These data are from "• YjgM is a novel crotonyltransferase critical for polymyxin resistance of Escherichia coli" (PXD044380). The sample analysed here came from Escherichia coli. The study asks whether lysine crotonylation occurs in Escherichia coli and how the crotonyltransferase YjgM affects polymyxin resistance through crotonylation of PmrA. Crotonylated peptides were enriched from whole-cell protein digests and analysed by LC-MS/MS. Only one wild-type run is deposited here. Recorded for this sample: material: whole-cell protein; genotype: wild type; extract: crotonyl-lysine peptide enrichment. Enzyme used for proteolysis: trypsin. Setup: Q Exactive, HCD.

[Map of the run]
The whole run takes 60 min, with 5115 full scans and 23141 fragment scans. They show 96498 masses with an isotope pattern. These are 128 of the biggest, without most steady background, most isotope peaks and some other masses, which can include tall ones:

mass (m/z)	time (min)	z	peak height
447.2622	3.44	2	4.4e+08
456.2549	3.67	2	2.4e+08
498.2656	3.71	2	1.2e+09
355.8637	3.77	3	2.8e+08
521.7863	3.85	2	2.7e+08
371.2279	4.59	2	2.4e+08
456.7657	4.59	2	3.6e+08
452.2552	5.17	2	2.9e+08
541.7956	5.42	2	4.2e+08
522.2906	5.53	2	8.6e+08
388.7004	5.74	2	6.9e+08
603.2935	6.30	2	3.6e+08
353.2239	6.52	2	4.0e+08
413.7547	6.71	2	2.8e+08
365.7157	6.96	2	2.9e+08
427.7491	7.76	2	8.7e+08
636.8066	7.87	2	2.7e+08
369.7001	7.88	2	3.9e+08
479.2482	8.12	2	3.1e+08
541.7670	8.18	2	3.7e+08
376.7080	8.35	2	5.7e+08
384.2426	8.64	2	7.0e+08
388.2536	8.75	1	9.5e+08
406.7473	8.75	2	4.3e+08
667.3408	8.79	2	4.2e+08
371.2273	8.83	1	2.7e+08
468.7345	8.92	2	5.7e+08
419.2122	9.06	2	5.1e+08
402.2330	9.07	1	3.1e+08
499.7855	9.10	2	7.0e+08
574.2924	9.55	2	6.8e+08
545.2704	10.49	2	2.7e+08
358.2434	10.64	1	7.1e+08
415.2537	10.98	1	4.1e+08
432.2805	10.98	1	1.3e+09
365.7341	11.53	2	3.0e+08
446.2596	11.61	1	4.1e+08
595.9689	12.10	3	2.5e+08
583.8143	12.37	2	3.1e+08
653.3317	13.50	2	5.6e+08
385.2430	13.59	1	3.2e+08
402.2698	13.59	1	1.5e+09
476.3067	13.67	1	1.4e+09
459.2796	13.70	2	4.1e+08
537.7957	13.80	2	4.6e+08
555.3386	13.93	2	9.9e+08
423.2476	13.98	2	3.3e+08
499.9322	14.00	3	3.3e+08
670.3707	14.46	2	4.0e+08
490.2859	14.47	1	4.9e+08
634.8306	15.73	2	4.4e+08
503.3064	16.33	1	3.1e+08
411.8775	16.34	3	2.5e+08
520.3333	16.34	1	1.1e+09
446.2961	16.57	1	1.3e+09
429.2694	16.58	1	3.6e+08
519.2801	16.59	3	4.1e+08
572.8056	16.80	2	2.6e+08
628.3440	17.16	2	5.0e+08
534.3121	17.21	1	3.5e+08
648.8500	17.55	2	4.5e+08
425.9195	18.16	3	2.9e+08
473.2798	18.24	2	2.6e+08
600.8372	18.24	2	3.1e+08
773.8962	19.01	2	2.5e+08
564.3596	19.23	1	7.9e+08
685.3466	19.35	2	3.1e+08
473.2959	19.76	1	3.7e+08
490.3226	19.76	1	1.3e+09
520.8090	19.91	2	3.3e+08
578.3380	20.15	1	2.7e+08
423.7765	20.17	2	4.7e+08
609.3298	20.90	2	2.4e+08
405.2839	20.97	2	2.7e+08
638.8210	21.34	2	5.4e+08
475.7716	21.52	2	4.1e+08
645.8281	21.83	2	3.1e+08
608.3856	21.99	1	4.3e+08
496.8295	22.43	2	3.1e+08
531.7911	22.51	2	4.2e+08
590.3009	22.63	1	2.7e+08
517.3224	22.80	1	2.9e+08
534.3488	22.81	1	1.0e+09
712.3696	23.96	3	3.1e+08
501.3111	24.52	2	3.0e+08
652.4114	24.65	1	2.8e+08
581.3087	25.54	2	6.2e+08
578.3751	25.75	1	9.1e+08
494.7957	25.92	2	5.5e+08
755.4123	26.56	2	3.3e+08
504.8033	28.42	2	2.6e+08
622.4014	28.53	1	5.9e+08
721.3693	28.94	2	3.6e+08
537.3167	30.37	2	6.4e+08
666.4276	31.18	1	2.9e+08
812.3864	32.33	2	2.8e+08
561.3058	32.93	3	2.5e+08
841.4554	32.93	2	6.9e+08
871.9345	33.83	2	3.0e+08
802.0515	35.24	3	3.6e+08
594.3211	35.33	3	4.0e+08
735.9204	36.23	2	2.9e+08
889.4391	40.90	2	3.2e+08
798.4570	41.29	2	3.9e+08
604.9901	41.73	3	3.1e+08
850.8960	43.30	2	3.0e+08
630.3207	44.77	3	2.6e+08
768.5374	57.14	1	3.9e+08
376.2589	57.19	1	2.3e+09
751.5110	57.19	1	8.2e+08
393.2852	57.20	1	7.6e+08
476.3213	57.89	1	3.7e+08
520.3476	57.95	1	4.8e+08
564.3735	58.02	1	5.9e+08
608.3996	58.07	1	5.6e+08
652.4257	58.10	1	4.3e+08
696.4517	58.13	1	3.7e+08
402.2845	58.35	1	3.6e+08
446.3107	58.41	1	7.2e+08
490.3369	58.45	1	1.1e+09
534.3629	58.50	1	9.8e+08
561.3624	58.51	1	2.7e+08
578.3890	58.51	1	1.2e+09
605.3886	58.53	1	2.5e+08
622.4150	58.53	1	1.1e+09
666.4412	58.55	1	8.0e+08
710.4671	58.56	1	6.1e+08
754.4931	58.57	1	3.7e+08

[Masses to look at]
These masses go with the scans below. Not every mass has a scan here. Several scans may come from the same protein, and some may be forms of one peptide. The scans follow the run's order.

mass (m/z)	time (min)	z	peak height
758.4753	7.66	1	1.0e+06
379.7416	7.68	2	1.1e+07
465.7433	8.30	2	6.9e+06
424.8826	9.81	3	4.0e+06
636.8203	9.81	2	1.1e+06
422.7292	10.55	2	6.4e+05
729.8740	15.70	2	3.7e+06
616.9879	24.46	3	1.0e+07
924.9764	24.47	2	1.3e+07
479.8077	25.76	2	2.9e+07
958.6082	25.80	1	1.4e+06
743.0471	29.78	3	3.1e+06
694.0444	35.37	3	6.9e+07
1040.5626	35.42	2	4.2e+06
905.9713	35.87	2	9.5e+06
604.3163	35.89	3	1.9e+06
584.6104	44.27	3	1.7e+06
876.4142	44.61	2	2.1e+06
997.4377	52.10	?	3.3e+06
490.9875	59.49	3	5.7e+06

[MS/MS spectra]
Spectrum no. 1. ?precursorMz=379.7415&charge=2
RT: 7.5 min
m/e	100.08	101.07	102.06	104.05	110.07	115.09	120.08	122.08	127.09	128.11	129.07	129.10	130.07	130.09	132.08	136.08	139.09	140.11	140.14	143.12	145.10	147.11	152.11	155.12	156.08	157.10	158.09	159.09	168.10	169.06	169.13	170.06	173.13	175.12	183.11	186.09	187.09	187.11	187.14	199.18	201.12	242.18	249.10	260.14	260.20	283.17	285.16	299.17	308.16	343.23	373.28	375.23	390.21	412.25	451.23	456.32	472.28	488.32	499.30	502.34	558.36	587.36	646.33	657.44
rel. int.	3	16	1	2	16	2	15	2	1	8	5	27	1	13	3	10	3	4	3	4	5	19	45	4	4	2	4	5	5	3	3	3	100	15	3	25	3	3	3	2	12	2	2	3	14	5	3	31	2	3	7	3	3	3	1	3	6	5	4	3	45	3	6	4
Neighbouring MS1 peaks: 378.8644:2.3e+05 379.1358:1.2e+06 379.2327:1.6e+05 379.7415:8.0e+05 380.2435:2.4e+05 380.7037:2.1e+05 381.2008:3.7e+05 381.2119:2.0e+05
Candidates, best first:
#1 TVGQLLK	0.98
Identified fragments:
imm Q: 101.07
y1-H2O: 129.10
y1-NH3: 130.09
y1: 147.11
a2: 173.13
b2-H2O: 183.11
b2: 201.12
y2-H2O: 242.18
y2: 260.20
int. VGQ: 285.16
int. GQL: 299.17
y3: 373.28
int. GQLL: 412.25
y5: 558.36

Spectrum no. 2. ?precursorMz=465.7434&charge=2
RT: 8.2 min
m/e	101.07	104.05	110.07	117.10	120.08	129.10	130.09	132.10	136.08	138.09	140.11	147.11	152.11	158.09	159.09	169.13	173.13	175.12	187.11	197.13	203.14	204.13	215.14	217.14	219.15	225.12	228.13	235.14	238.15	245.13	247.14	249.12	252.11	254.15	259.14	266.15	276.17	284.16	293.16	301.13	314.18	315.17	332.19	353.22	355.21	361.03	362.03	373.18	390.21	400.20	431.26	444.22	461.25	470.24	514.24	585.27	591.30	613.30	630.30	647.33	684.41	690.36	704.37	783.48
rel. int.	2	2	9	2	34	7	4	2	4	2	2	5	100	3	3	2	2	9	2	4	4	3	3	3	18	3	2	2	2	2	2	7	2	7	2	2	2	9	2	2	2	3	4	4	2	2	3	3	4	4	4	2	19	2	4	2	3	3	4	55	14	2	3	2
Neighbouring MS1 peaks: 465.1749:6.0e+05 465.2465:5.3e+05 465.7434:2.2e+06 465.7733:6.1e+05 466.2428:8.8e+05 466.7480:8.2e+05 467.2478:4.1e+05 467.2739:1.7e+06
Candidates, best first:
#1 SK[Crotonyl]WANTR	0.90
Identified fragments:
y1-NH3: 158.09
imm W: 159.09
y1: 175.12
y2-NH3: 259.14
b2-H2O: 266.15
y2: 276.17
b2: 284.16
y3-NH3: 373.18
y3: 390.21
y4-NH3: 444.22
y4: 461.25
b3: 470.24
y5-NH3: 630.30
y5: 647.33

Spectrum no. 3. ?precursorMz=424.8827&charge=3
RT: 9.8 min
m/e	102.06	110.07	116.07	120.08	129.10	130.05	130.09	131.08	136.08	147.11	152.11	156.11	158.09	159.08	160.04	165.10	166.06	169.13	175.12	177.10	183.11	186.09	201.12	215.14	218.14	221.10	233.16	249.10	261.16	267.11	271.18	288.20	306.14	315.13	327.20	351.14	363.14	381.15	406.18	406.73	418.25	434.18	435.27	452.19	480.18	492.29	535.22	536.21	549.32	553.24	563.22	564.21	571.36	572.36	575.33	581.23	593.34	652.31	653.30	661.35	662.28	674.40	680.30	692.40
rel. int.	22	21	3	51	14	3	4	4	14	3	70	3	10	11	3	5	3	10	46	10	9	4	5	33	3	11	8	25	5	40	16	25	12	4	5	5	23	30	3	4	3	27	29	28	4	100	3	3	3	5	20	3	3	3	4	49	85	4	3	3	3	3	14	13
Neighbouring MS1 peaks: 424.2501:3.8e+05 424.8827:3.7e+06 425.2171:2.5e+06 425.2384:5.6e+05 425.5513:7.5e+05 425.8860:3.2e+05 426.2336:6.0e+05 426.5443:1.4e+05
Candidates, best first:
#1 EHNAEVTGFIR	0.99
Identified fragments:
a1: 102.06
imm H: 110.07
imm F: 120.08
int. TG-CO: 131.08
y1-NH3: 158.09
int. TG: 159.08
y1: 175.12
int. VT-H2O: 183.11
int. NA: 186.09
int. VT: 201.12
y3 2+: 218.14
b2-H2O: 249.10
b2: 267.11
y2-NH3: 271.18
y2: 288.20
int. TGF: 306.14
int. NAE: 315.13
b3-H2O: 363.14
b3: 381.15
y3-NH3: 418.25
b4-H2O: 434.18
y3: 435.27
b4: 452.19
y4: 492.29
a5: 553.24
b5-H2O: 563.22
y5-H2O: 575.33
b5: 581.23
y5: 593.34
b6-H2O: 662.28
y6-H2O: 674.40
b6: 680.30
y6: 692.40

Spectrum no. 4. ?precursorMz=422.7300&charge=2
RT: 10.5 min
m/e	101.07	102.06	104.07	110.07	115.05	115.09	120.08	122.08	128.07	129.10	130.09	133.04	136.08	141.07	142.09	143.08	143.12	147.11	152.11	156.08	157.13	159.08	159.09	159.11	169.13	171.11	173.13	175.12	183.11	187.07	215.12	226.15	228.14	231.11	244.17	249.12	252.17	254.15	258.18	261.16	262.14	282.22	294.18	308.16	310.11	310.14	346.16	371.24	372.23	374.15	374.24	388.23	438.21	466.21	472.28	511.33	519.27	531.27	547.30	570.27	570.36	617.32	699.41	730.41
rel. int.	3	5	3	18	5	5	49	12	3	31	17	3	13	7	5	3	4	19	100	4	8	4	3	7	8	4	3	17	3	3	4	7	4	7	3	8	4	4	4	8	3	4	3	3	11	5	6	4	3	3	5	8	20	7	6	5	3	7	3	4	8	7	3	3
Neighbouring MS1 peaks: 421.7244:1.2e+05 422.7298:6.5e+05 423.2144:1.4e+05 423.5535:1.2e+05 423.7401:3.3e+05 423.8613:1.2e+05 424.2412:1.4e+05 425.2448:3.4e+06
Candidates, best first: unidentified

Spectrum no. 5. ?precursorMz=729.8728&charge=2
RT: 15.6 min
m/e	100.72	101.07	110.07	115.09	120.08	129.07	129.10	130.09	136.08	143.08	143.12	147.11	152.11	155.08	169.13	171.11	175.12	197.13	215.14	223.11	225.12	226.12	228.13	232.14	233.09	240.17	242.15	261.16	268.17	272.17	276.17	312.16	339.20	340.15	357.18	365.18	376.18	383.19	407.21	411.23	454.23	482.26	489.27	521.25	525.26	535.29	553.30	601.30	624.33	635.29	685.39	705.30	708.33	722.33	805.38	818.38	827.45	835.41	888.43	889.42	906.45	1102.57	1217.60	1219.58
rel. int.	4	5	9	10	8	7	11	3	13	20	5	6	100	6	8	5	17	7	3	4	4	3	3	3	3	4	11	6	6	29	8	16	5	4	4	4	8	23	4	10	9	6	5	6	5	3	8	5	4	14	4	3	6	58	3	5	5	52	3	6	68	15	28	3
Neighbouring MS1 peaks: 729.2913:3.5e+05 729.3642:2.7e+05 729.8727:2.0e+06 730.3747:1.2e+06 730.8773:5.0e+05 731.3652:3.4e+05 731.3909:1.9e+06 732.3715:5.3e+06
Candidates, best first:
#1 AAVDK[Crotonyl]ALSNNMTR	0.99
Identified fragments:
a2: 115.09
b2: 143.08
int. AV-CO: 143.12
int. AV: 171.11
y1: 175.12
int. K[Crotonyl]A-CO: 240.17
b3: 242.15
int. K[Crotonyl]A: 268.17
y2: 276.17
int. DK[Crotonyl]: 312.16
b4: 357.18
int. DK[Crotonyl]A: 383.19
y3: 407.21
int. VDK[Crotonyl]: 411.23
int. AVDK[Crotonyl]: 482.26
y4: 521.25
b5-H2O: 535.29
b5: 553.30
b6: 624.33
y5: 635.29
y6-NH3: 705.30
y6: 722.33
y7-NH3: 818.38
y7: 835.41
y8-NH3: 889.42
y8: 906.45
y9: 1102.57
y10: 1217.60

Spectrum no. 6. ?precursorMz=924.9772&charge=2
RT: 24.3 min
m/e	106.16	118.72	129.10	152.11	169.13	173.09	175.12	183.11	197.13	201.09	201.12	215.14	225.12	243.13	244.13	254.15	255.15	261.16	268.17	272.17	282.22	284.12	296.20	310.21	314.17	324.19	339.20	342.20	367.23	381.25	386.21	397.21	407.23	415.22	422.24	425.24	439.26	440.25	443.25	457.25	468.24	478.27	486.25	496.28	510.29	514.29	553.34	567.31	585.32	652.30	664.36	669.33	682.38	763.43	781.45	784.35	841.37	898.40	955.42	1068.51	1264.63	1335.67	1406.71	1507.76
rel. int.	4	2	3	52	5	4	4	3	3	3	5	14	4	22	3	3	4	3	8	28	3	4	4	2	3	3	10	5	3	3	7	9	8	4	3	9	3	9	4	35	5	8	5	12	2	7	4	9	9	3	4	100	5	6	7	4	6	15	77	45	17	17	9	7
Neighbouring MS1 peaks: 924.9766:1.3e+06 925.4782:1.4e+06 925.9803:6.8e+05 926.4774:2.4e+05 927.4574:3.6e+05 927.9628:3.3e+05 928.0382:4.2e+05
Candidates, best first:
#1 ELVTAAK[Crotonyl]LGGGDPDANPR	0.99
Identified fragments:
int. TA: 173.09
y1: 175.12
int. VT-H2O: 183.11
int. VT: 201.12
a2: 215.14
b2-H2O: 225.12
b2: 243.13
y2-NH3: 255.15
int. AK[Crotonyl]: 268.17
y2: 272.17
int. K[Crotonyl]L-CO: 282.22
int. PDA: 284.12
int. K[Crotonyl]L: 310.21
b3-H2O: 324.19
int. AAK[Crotonyl]: 339.20
b3: 342.20
int. K[Crotonyl]LG: 367.23
int. AK[Crotonyl]L: 381.25
y3: 386.21
b4-H2O: 425.24
int. TAAK[Crotonyl]: 440.25
b4: 443.25
y4: 457.25
b5-H2O: 496.28
b5: 514.29
b6-H2O: 567.31
b6: 585.32
y6-NH3: 652.30
y6: 669.33
b7-H2O: 763.43
b7: 781.45
y7: 784.35
y8: 841.37
y9: 898.40
y10: 955.42
y11: 1068.51
y12: 1264.63
y13: 1335.67
y14: 1406.71
y15: 1507.76

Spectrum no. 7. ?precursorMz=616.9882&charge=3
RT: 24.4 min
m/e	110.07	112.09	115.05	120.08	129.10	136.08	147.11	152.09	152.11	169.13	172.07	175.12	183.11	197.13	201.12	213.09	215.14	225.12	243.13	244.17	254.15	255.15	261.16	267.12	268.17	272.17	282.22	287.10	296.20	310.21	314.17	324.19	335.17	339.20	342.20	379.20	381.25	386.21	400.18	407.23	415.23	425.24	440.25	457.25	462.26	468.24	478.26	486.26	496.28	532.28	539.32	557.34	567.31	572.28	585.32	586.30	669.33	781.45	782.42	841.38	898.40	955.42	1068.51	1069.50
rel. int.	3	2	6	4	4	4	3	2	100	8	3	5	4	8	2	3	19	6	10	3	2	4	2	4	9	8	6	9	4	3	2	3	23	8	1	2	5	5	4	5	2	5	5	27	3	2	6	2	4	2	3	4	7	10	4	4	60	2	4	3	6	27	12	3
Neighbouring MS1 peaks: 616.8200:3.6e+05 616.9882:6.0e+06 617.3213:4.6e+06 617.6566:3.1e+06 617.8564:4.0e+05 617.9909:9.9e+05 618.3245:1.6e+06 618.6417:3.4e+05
The same neutral mass as scan 6, at another charge and at about the same time. Recurring here: scan 6's y2, y3, y4, y6, y8, y9, y10 and y11.
Candidates, best first:
#1 ELVTAAK[Crotonyl]LGGGDPDANPR	0.99
Identified fragments:
imm R-NH3: 112.09
int. GG: 115.05
int. GGG: 172.07
y1: 175.12
int. VT-H2O: 183.11
int. VT: 201.12
int. DP: 213.09
a2: 215.14
b2-H2O: 225.12
b2: 243.13
y2-NH3: 255.15
int. AK[Crotonyl]: 268.17
y2: 272.17
int. K[Crotonyl]L-CO: 282.22
int. GGGD: 287.10
int. K[Crotonyl]L: 310.21
b3-H2O: 324.19
y6 2+: 335.17
int. AAK[Crotonyl]: 339.20
b3: 342.20
int. AK[Crotonyl]L: 381.25
y3: 386.21
b4-H2O: 425.24
int. TAAK[Crotonyl]: 440.25
y4: 457.25
b5-H2O: 496.28
b6-H2O: 567.31
y5: 572.28
b6: 585.32
y6: 669.33
b7: 781.45
y8: 841.38
y9: 898.40
y10: 955.42
y11: 1068.51

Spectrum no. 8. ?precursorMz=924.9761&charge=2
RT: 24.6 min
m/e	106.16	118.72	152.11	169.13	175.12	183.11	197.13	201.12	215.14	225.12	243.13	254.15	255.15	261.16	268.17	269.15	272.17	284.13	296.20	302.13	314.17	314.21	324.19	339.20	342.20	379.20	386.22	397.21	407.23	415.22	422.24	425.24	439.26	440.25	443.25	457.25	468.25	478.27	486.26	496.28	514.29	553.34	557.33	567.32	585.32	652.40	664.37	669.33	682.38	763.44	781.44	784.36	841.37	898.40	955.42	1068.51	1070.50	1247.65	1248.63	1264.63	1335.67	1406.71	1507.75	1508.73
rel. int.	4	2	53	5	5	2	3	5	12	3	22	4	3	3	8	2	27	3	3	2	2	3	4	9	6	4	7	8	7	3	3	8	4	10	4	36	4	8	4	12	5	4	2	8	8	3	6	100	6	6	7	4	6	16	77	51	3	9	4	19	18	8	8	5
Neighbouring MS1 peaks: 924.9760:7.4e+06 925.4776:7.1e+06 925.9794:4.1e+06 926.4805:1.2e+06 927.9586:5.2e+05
The same precursor as scan 6 and at about the same time. The peaks in common include scan 6's y8, y9, y10, y11, y12, y13, y14 and y15.
Candidates, best first:
#1 ELVTAAK[Crotonyl]LGGGDPDANPR	0.99
Identified fragments:
y1: 175.12
int. VT-H2O: 183.11
int. VT: 201.12
a2: 215.14
b2-H2O: 225.12
b2: 243.13
y2-NH3: 255.15
int. AK[Crotonyl]: 268.17
y2: 272.17
int. PDA: 284.13
a3: 314.21
b3-H2O: 324.19
int. AAK[Crotonyl]: 339.20
b3: 342.20
y3: 386.22
b4-H2O: 425.24
int. TAAK[Crotonyl]: 440.25
b4: 443.25
y4: 457.25
b5-H2O: 496.28
b5: 514.29
a6: 557.33
b6-H2O: 567.32
b6: 585.32
y6: 669.33
b7-H2O: 763.44
b7: 781.44
y7: 784.36
y8: 841.37
y9: 898.40
y10: 955.42
y11: 1068.51
y12: 1264.63
y13: 1335.67
y14: 1406.71
y15: 1507.75

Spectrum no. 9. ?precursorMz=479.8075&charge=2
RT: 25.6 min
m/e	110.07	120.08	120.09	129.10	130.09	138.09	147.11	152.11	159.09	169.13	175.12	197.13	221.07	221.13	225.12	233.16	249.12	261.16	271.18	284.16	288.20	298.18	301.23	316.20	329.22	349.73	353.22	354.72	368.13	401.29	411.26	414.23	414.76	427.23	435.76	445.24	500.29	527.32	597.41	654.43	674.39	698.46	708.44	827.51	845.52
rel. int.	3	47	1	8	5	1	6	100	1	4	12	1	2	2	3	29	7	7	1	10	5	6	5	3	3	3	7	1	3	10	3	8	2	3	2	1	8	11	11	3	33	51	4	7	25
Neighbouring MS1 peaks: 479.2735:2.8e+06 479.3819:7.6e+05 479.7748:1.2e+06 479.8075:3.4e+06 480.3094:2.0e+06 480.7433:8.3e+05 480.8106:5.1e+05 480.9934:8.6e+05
Candidates, best first:
#1 IFTK[Crotonyl]IIR	0.98
Identified fragments:
imm F: 120.08
y1: 175.12
int. FT-CO: 221.13
a2: 233.16
int. FT: 249.12
b2: 261.16
y2-NH3: 271.18
y2: 288.20
int. TK[Crotonyl]: 298.18
y5 2+: 349.73
y3: 401.29
int. TK[Crotonyl]I: 411.26
int. FTK[Crotonyl]-H2O: 427.23
int. FTK[Crotonyl]: 445.24
y4: 597.41
y5: 698.46
y6-H2O: 827.51
y6: 845.52

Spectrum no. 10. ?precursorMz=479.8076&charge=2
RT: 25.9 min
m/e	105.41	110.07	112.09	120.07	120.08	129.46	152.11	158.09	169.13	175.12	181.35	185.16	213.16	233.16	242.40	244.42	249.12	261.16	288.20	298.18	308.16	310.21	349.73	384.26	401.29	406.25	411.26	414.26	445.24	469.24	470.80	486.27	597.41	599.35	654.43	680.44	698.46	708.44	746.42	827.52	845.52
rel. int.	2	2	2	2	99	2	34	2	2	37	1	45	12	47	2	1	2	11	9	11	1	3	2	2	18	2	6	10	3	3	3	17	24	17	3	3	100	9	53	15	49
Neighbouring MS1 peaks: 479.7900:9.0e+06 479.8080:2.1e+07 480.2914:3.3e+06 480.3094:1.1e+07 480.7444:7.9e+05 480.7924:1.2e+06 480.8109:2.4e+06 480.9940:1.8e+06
Same precursor as scan 9 and at about the same time. Shared peaks include that scan's b2, y1, y2, y3, y4, y5, y5 2+ and y6.
Candidates, best first:
#1 IFTK[Crotonyl]IIR	0.98
Identified fragments:
imm R-NH3: 112.09
imm F: 120.08
y1-NH3: 158.09
y1: 175.12
a2: 233.16
int. FT: 249.12
b2: 261.16
y2: 288.20
int. TK[Crotonyl]: 298.18
int. K[Crotonyl]I: 310.21
y5 2+: 349.73
y3-NH3: 384.26
y3: 401.29
int. TK[Crotonyl]I: 411.26
y6-H2O 2+: 414.26
int. FTK[Crotonyl]: 445.24
precursor-H2O 2+: 470.80
y4: 597.41
y5: 698.46
y6-H2O: 827.52
y6: 845.52

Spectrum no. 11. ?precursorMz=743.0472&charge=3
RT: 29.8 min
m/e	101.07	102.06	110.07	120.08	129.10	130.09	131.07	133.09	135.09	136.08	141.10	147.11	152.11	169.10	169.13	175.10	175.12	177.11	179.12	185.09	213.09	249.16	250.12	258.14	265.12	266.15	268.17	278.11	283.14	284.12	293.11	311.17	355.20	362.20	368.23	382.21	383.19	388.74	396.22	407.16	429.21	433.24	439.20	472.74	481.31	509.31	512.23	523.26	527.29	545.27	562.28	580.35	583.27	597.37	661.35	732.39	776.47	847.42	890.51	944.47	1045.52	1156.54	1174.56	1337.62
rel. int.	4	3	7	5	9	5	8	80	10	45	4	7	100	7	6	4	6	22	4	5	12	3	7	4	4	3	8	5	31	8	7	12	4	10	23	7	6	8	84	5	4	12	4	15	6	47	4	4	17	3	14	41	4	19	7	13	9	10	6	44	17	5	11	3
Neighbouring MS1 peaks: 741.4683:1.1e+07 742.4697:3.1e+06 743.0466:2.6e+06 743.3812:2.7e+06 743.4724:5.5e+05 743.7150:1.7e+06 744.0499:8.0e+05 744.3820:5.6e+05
Candidates, best first: unknown

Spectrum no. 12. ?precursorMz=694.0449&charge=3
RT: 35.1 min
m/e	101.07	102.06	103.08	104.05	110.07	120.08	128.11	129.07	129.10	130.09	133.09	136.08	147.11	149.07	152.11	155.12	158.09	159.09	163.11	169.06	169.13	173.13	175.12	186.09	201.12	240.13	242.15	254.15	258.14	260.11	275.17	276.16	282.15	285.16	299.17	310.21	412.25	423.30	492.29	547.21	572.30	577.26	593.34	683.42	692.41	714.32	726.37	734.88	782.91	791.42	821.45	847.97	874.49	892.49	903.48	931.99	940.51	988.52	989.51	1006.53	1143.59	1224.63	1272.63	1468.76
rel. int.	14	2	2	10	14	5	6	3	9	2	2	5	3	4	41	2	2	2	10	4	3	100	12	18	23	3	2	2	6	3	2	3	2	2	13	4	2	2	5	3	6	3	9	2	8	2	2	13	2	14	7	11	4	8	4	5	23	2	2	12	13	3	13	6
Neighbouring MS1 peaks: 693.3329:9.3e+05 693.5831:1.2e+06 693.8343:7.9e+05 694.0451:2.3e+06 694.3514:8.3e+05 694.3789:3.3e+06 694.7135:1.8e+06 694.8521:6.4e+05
Relative to scan 3, the neutral mass is about 807.49 Da heavier. Shared peaks include that scan's y1, y4, y5 and y6.
Candidates, best first:
#1 TVGQLLK[Crotonyl]EHNAEVTGFIR	0.99
Identified fragments:
imm Q: 101.07
imm E: 102.06
imm H: 110.07
imm F: 120.08
y1-NH3: 158.09
a2: 173.13
y1: 175.12
int. GQ: 186.09
b2: 201.12
b3-H2O: 240.13
int. QL: 242.15
b3: 258.14
int. VGQ: 285.16
int. GQL: 299.17
int. LK[Crotonyl]: 310.21
int. GQLL: 412.25
int. LLK[Crotonyl]: 423.30
y4: 492.29
y10 2+: 572.30
y5: 593.34
y6: 692.41
y12-NH3 2+: 726.37
y12 2+: 734.88
y13-NH3 2+: 782.91
y13 2+: 791.42
y7: 821.45
y14 2+: 847.97
y8-H2O: 874.49
y8: 892.49
y15-NH3 2+: 903.48
y16-NH3 2+: 931.99
y16 2+: 940.51
y9-H2O: 988.52
y9-NH3: 989.51
y9: 1006.53
y10: 1143.59
y11: 1272.63
y12: 1468.76

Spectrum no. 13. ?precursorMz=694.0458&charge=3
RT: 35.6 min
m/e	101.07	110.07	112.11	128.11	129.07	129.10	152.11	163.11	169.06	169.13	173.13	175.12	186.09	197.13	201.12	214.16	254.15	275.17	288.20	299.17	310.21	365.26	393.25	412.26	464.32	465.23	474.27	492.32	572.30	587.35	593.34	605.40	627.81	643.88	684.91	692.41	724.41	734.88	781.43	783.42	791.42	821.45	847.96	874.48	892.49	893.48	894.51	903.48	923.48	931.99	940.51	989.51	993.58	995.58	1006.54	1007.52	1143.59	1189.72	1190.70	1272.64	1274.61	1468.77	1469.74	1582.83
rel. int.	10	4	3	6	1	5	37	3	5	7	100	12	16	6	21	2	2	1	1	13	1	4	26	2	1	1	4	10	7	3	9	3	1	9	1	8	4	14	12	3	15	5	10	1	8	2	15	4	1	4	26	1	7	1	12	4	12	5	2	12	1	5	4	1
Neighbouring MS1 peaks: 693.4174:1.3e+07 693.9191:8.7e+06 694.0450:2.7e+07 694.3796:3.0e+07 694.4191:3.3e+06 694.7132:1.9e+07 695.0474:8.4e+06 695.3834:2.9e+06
Same precursor as scan 12. Recurring here: that scan's y10, y10 2+, y11, y12, y12 2+, y13 2+, y14 2+ and y16 2+.
Candidates, best first:
#1 TVGQLLK[Crotonyl]EHNAEVTGFIR	0.99
Identified fragments:
imm Q: 101.07
imm H: 110.07
a2: 173.13
y1: 175.12
int. GQ: 186.09
b2: 201.12
y2: 288.20
int. GQL: 299.17
int. LK[Crotonyl]: 310.21
int. GQLL: 412.26
y10 2+: 572.30
y5: 593.34
y11-H2O 2+: 627.81
y6: 692.41
y12 2+: 734.88
y13 2+: 791.42
y7: 821.45
y14 2+: 847.96
y8-H2O: 874.48
y8: 892.49
y15-NH3 2+: 903.48
y16-NH3 2+: 931.99
y16 2+: 940.51
y9-NH3: 989.51
y9: 1006.54
y10: 1143.59
y11: 1272.64
y12: 1468.77

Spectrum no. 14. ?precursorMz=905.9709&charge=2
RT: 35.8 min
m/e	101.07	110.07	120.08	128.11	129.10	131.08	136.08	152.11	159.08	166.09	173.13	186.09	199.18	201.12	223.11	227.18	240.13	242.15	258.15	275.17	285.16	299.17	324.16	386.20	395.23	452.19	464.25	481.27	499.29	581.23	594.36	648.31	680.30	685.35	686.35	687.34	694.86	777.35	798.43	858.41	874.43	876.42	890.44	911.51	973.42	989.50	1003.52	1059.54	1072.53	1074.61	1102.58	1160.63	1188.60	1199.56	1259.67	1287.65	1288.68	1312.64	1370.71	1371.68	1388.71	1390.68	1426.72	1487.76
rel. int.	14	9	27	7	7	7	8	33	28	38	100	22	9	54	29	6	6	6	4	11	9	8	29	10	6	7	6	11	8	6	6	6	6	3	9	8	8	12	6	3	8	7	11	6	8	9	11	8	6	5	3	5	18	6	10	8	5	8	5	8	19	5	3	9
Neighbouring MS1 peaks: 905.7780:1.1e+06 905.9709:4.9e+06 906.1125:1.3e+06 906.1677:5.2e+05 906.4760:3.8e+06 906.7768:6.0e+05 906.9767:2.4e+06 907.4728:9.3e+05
Relative to scan 12, the neutral mass is about 269.19 Da lighter. The peaks in common include scan 12's b2 and b3. Shifted by that mass: that scan's y4 to 223.11 (y2 here), y5 to 324.16 (y3 here), y12 to 1199.56 (y10 here).
Candidates, best first:
#1 TVGQLLK[Crotonyl]EHNAEVTGF	0.90
Identified fragments:
imm Q: 101.07
imm H: 110.07
imm F: 120.08
int. TG-CO: 131.08
int. TG: 159.08
y1: 166.09
a2: 173.13
int. GQ: 186.09
int. LL-CO: 199.18
b2: 201.12
y2: 223.11
int. LL: 227.18
b3-H2O: 240.13
int. QL: 242.15
b3: 258.15
int. VGQ: 285.16
int. GQL: 299.17
y3: 324.16
b4: 386.20
int. EHNA: 452.19
b5-H2O: 481.27
b5: 499.29
b6-H2O: 594.36
y11-NH3 2+: 648.31
b12-NH3 2+: 686.35
b12 2+: 694.86
y10: 1199.56
b11: 1259.67
y11: 1312.64
b12-H2O: 1370.71
b12-NH3: 1371.68
b12: 1388.71

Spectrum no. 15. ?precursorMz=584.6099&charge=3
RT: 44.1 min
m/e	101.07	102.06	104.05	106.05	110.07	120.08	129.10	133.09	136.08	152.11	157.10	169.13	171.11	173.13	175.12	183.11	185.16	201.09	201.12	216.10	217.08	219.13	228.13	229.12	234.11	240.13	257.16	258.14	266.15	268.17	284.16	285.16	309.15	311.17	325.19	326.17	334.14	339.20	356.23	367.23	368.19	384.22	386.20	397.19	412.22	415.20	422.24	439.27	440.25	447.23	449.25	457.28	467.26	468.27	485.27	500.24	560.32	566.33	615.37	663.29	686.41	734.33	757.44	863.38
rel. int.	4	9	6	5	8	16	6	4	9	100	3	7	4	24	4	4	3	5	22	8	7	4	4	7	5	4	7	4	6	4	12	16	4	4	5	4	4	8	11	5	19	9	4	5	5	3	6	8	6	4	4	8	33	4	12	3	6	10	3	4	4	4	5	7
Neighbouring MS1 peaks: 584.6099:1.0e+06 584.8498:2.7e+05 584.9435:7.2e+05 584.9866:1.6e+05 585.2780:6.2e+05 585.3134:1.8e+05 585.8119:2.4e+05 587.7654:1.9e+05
Candidates, best first:
#1 VETDFAAEVAAMSK[Crotonyl]QS	0.90
Identified fragments:
imm Q: 101.07
imm E: 102.06
imm M: 104.05
y1: 106.05
imm F: 120.08
a2: 201.12
y2-H2O: 216.10
y2-NH3: 217.08
b2: 229.12
y2: 234.11
y3-H2O: 412.22
y4-NH3: 500.24
b6: 663.29
b7: 734.33
b8: 863.38

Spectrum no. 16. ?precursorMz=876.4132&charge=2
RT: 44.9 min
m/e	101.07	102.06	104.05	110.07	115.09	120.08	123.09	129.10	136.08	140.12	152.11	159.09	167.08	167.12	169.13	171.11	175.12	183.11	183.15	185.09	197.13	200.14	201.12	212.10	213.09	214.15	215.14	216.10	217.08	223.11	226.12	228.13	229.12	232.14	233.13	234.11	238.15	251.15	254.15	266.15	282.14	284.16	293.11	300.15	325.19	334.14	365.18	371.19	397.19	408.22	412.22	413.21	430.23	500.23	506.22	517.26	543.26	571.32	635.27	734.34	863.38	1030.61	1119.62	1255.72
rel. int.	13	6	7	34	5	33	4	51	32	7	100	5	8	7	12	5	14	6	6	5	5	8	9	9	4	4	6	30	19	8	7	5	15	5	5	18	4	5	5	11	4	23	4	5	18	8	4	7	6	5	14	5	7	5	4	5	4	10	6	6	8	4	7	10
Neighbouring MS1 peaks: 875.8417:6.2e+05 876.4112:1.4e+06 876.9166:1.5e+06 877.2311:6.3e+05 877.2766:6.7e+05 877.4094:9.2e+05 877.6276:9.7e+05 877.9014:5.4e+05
The same neutral mass as scan 15, at another charge. Shared peaks include that scan's b2, b7, b8 and y2.
Candidates, best first:
#1 VETDFAAEVAAMSK[Crotonyl]QS	0.90
Identified fragments:
imm Q: 101.07
imm E: 102.06
imm M: 104.05
imm F: 120.08
a2: 201.12
y2-H2O: 216.10
y2-NH3: 217.08
b2: 229.12
y2: 234.11
int. AEV-H2O: 282.14
int. AEV: 300.15
int. DFA: 334.14
int. AAEV: 371.19
y3-H2O: 412.22
y3-NH3: 413.21
y3: 430.23
y4-NH3: 500.23
y4: 517.26
int. MSK[Crotonyl]Q: 543.26
b7: 734.34
b8: 863.38

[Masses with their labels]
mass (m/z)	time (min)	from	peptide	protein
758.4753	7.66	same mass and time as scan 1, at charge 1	TVGQLLK	tsf (or a close relative)
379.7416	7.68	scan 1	TVGQLLK	tsf (or a close relative)
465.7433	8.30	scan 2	SK[Crotonyl]WANTR	yebC
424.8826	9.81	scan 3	EHNAEVTGFIR	tsf
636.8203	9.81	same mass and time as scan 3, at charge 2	EHNAEVTGFIR	tsf
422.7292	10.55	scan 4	not assigned	-
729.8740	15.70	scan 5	AAVDK[Crotonyl]ALSNNMTR	yebC
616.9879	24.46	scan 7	ELVTAAK[Crotonyl]LGGGDPDANPR	yebC
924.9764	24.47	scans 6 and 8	ELVTAAK[Crotonyl]LGGGDPDANPR	yebC
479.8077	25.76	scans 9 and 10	IFTK[Crotonyl]IIR	yebC
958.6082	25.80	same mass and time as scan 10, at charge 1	IFTK[Crotonyl]IIR	yebC
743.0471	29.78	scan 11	not assigned	-
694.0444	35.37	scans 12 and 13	TVGQLLK[Crotonyl]EHNAEVTGFIR	tsf
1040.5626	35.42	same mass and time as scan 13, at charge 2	TVGQLLK[Crotonyl]EHNAEVTGFIR	tsf
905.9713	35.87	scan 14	TVGQLLK[Crotonyl]EHNAEVTGF	tsf
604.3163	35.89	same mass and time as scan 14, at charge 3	TVGQLLK[Crotonyl]EHNAEVTGF	tsf
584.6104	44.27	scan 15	VETDFAAEVAAMSK[Crotonyl]QS	tsf
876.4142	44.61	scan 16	VETDFAAEVAAMSK[Crotonyl]QS	tsf
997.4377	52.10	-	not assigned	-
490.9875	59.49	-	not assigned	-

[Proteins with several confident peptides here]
- Scans 1, 3, 12, 13, 14, 15 and 16: 5 peptides of Elongation factor Ts (tsf, P0A6P3). These scans cover residues 241-258 and 268-283 of its 283 residues. 1 of the peptides could also come from a close relative.
- Scans 2, 5, 6, 7, 8, 9 and 10: 4 peptides of Probable transcriptional regulatory protein YebC (yebC, P0A8A0). These scans cover residues 5-11, 24-48 and 51-63 of its 246 residues.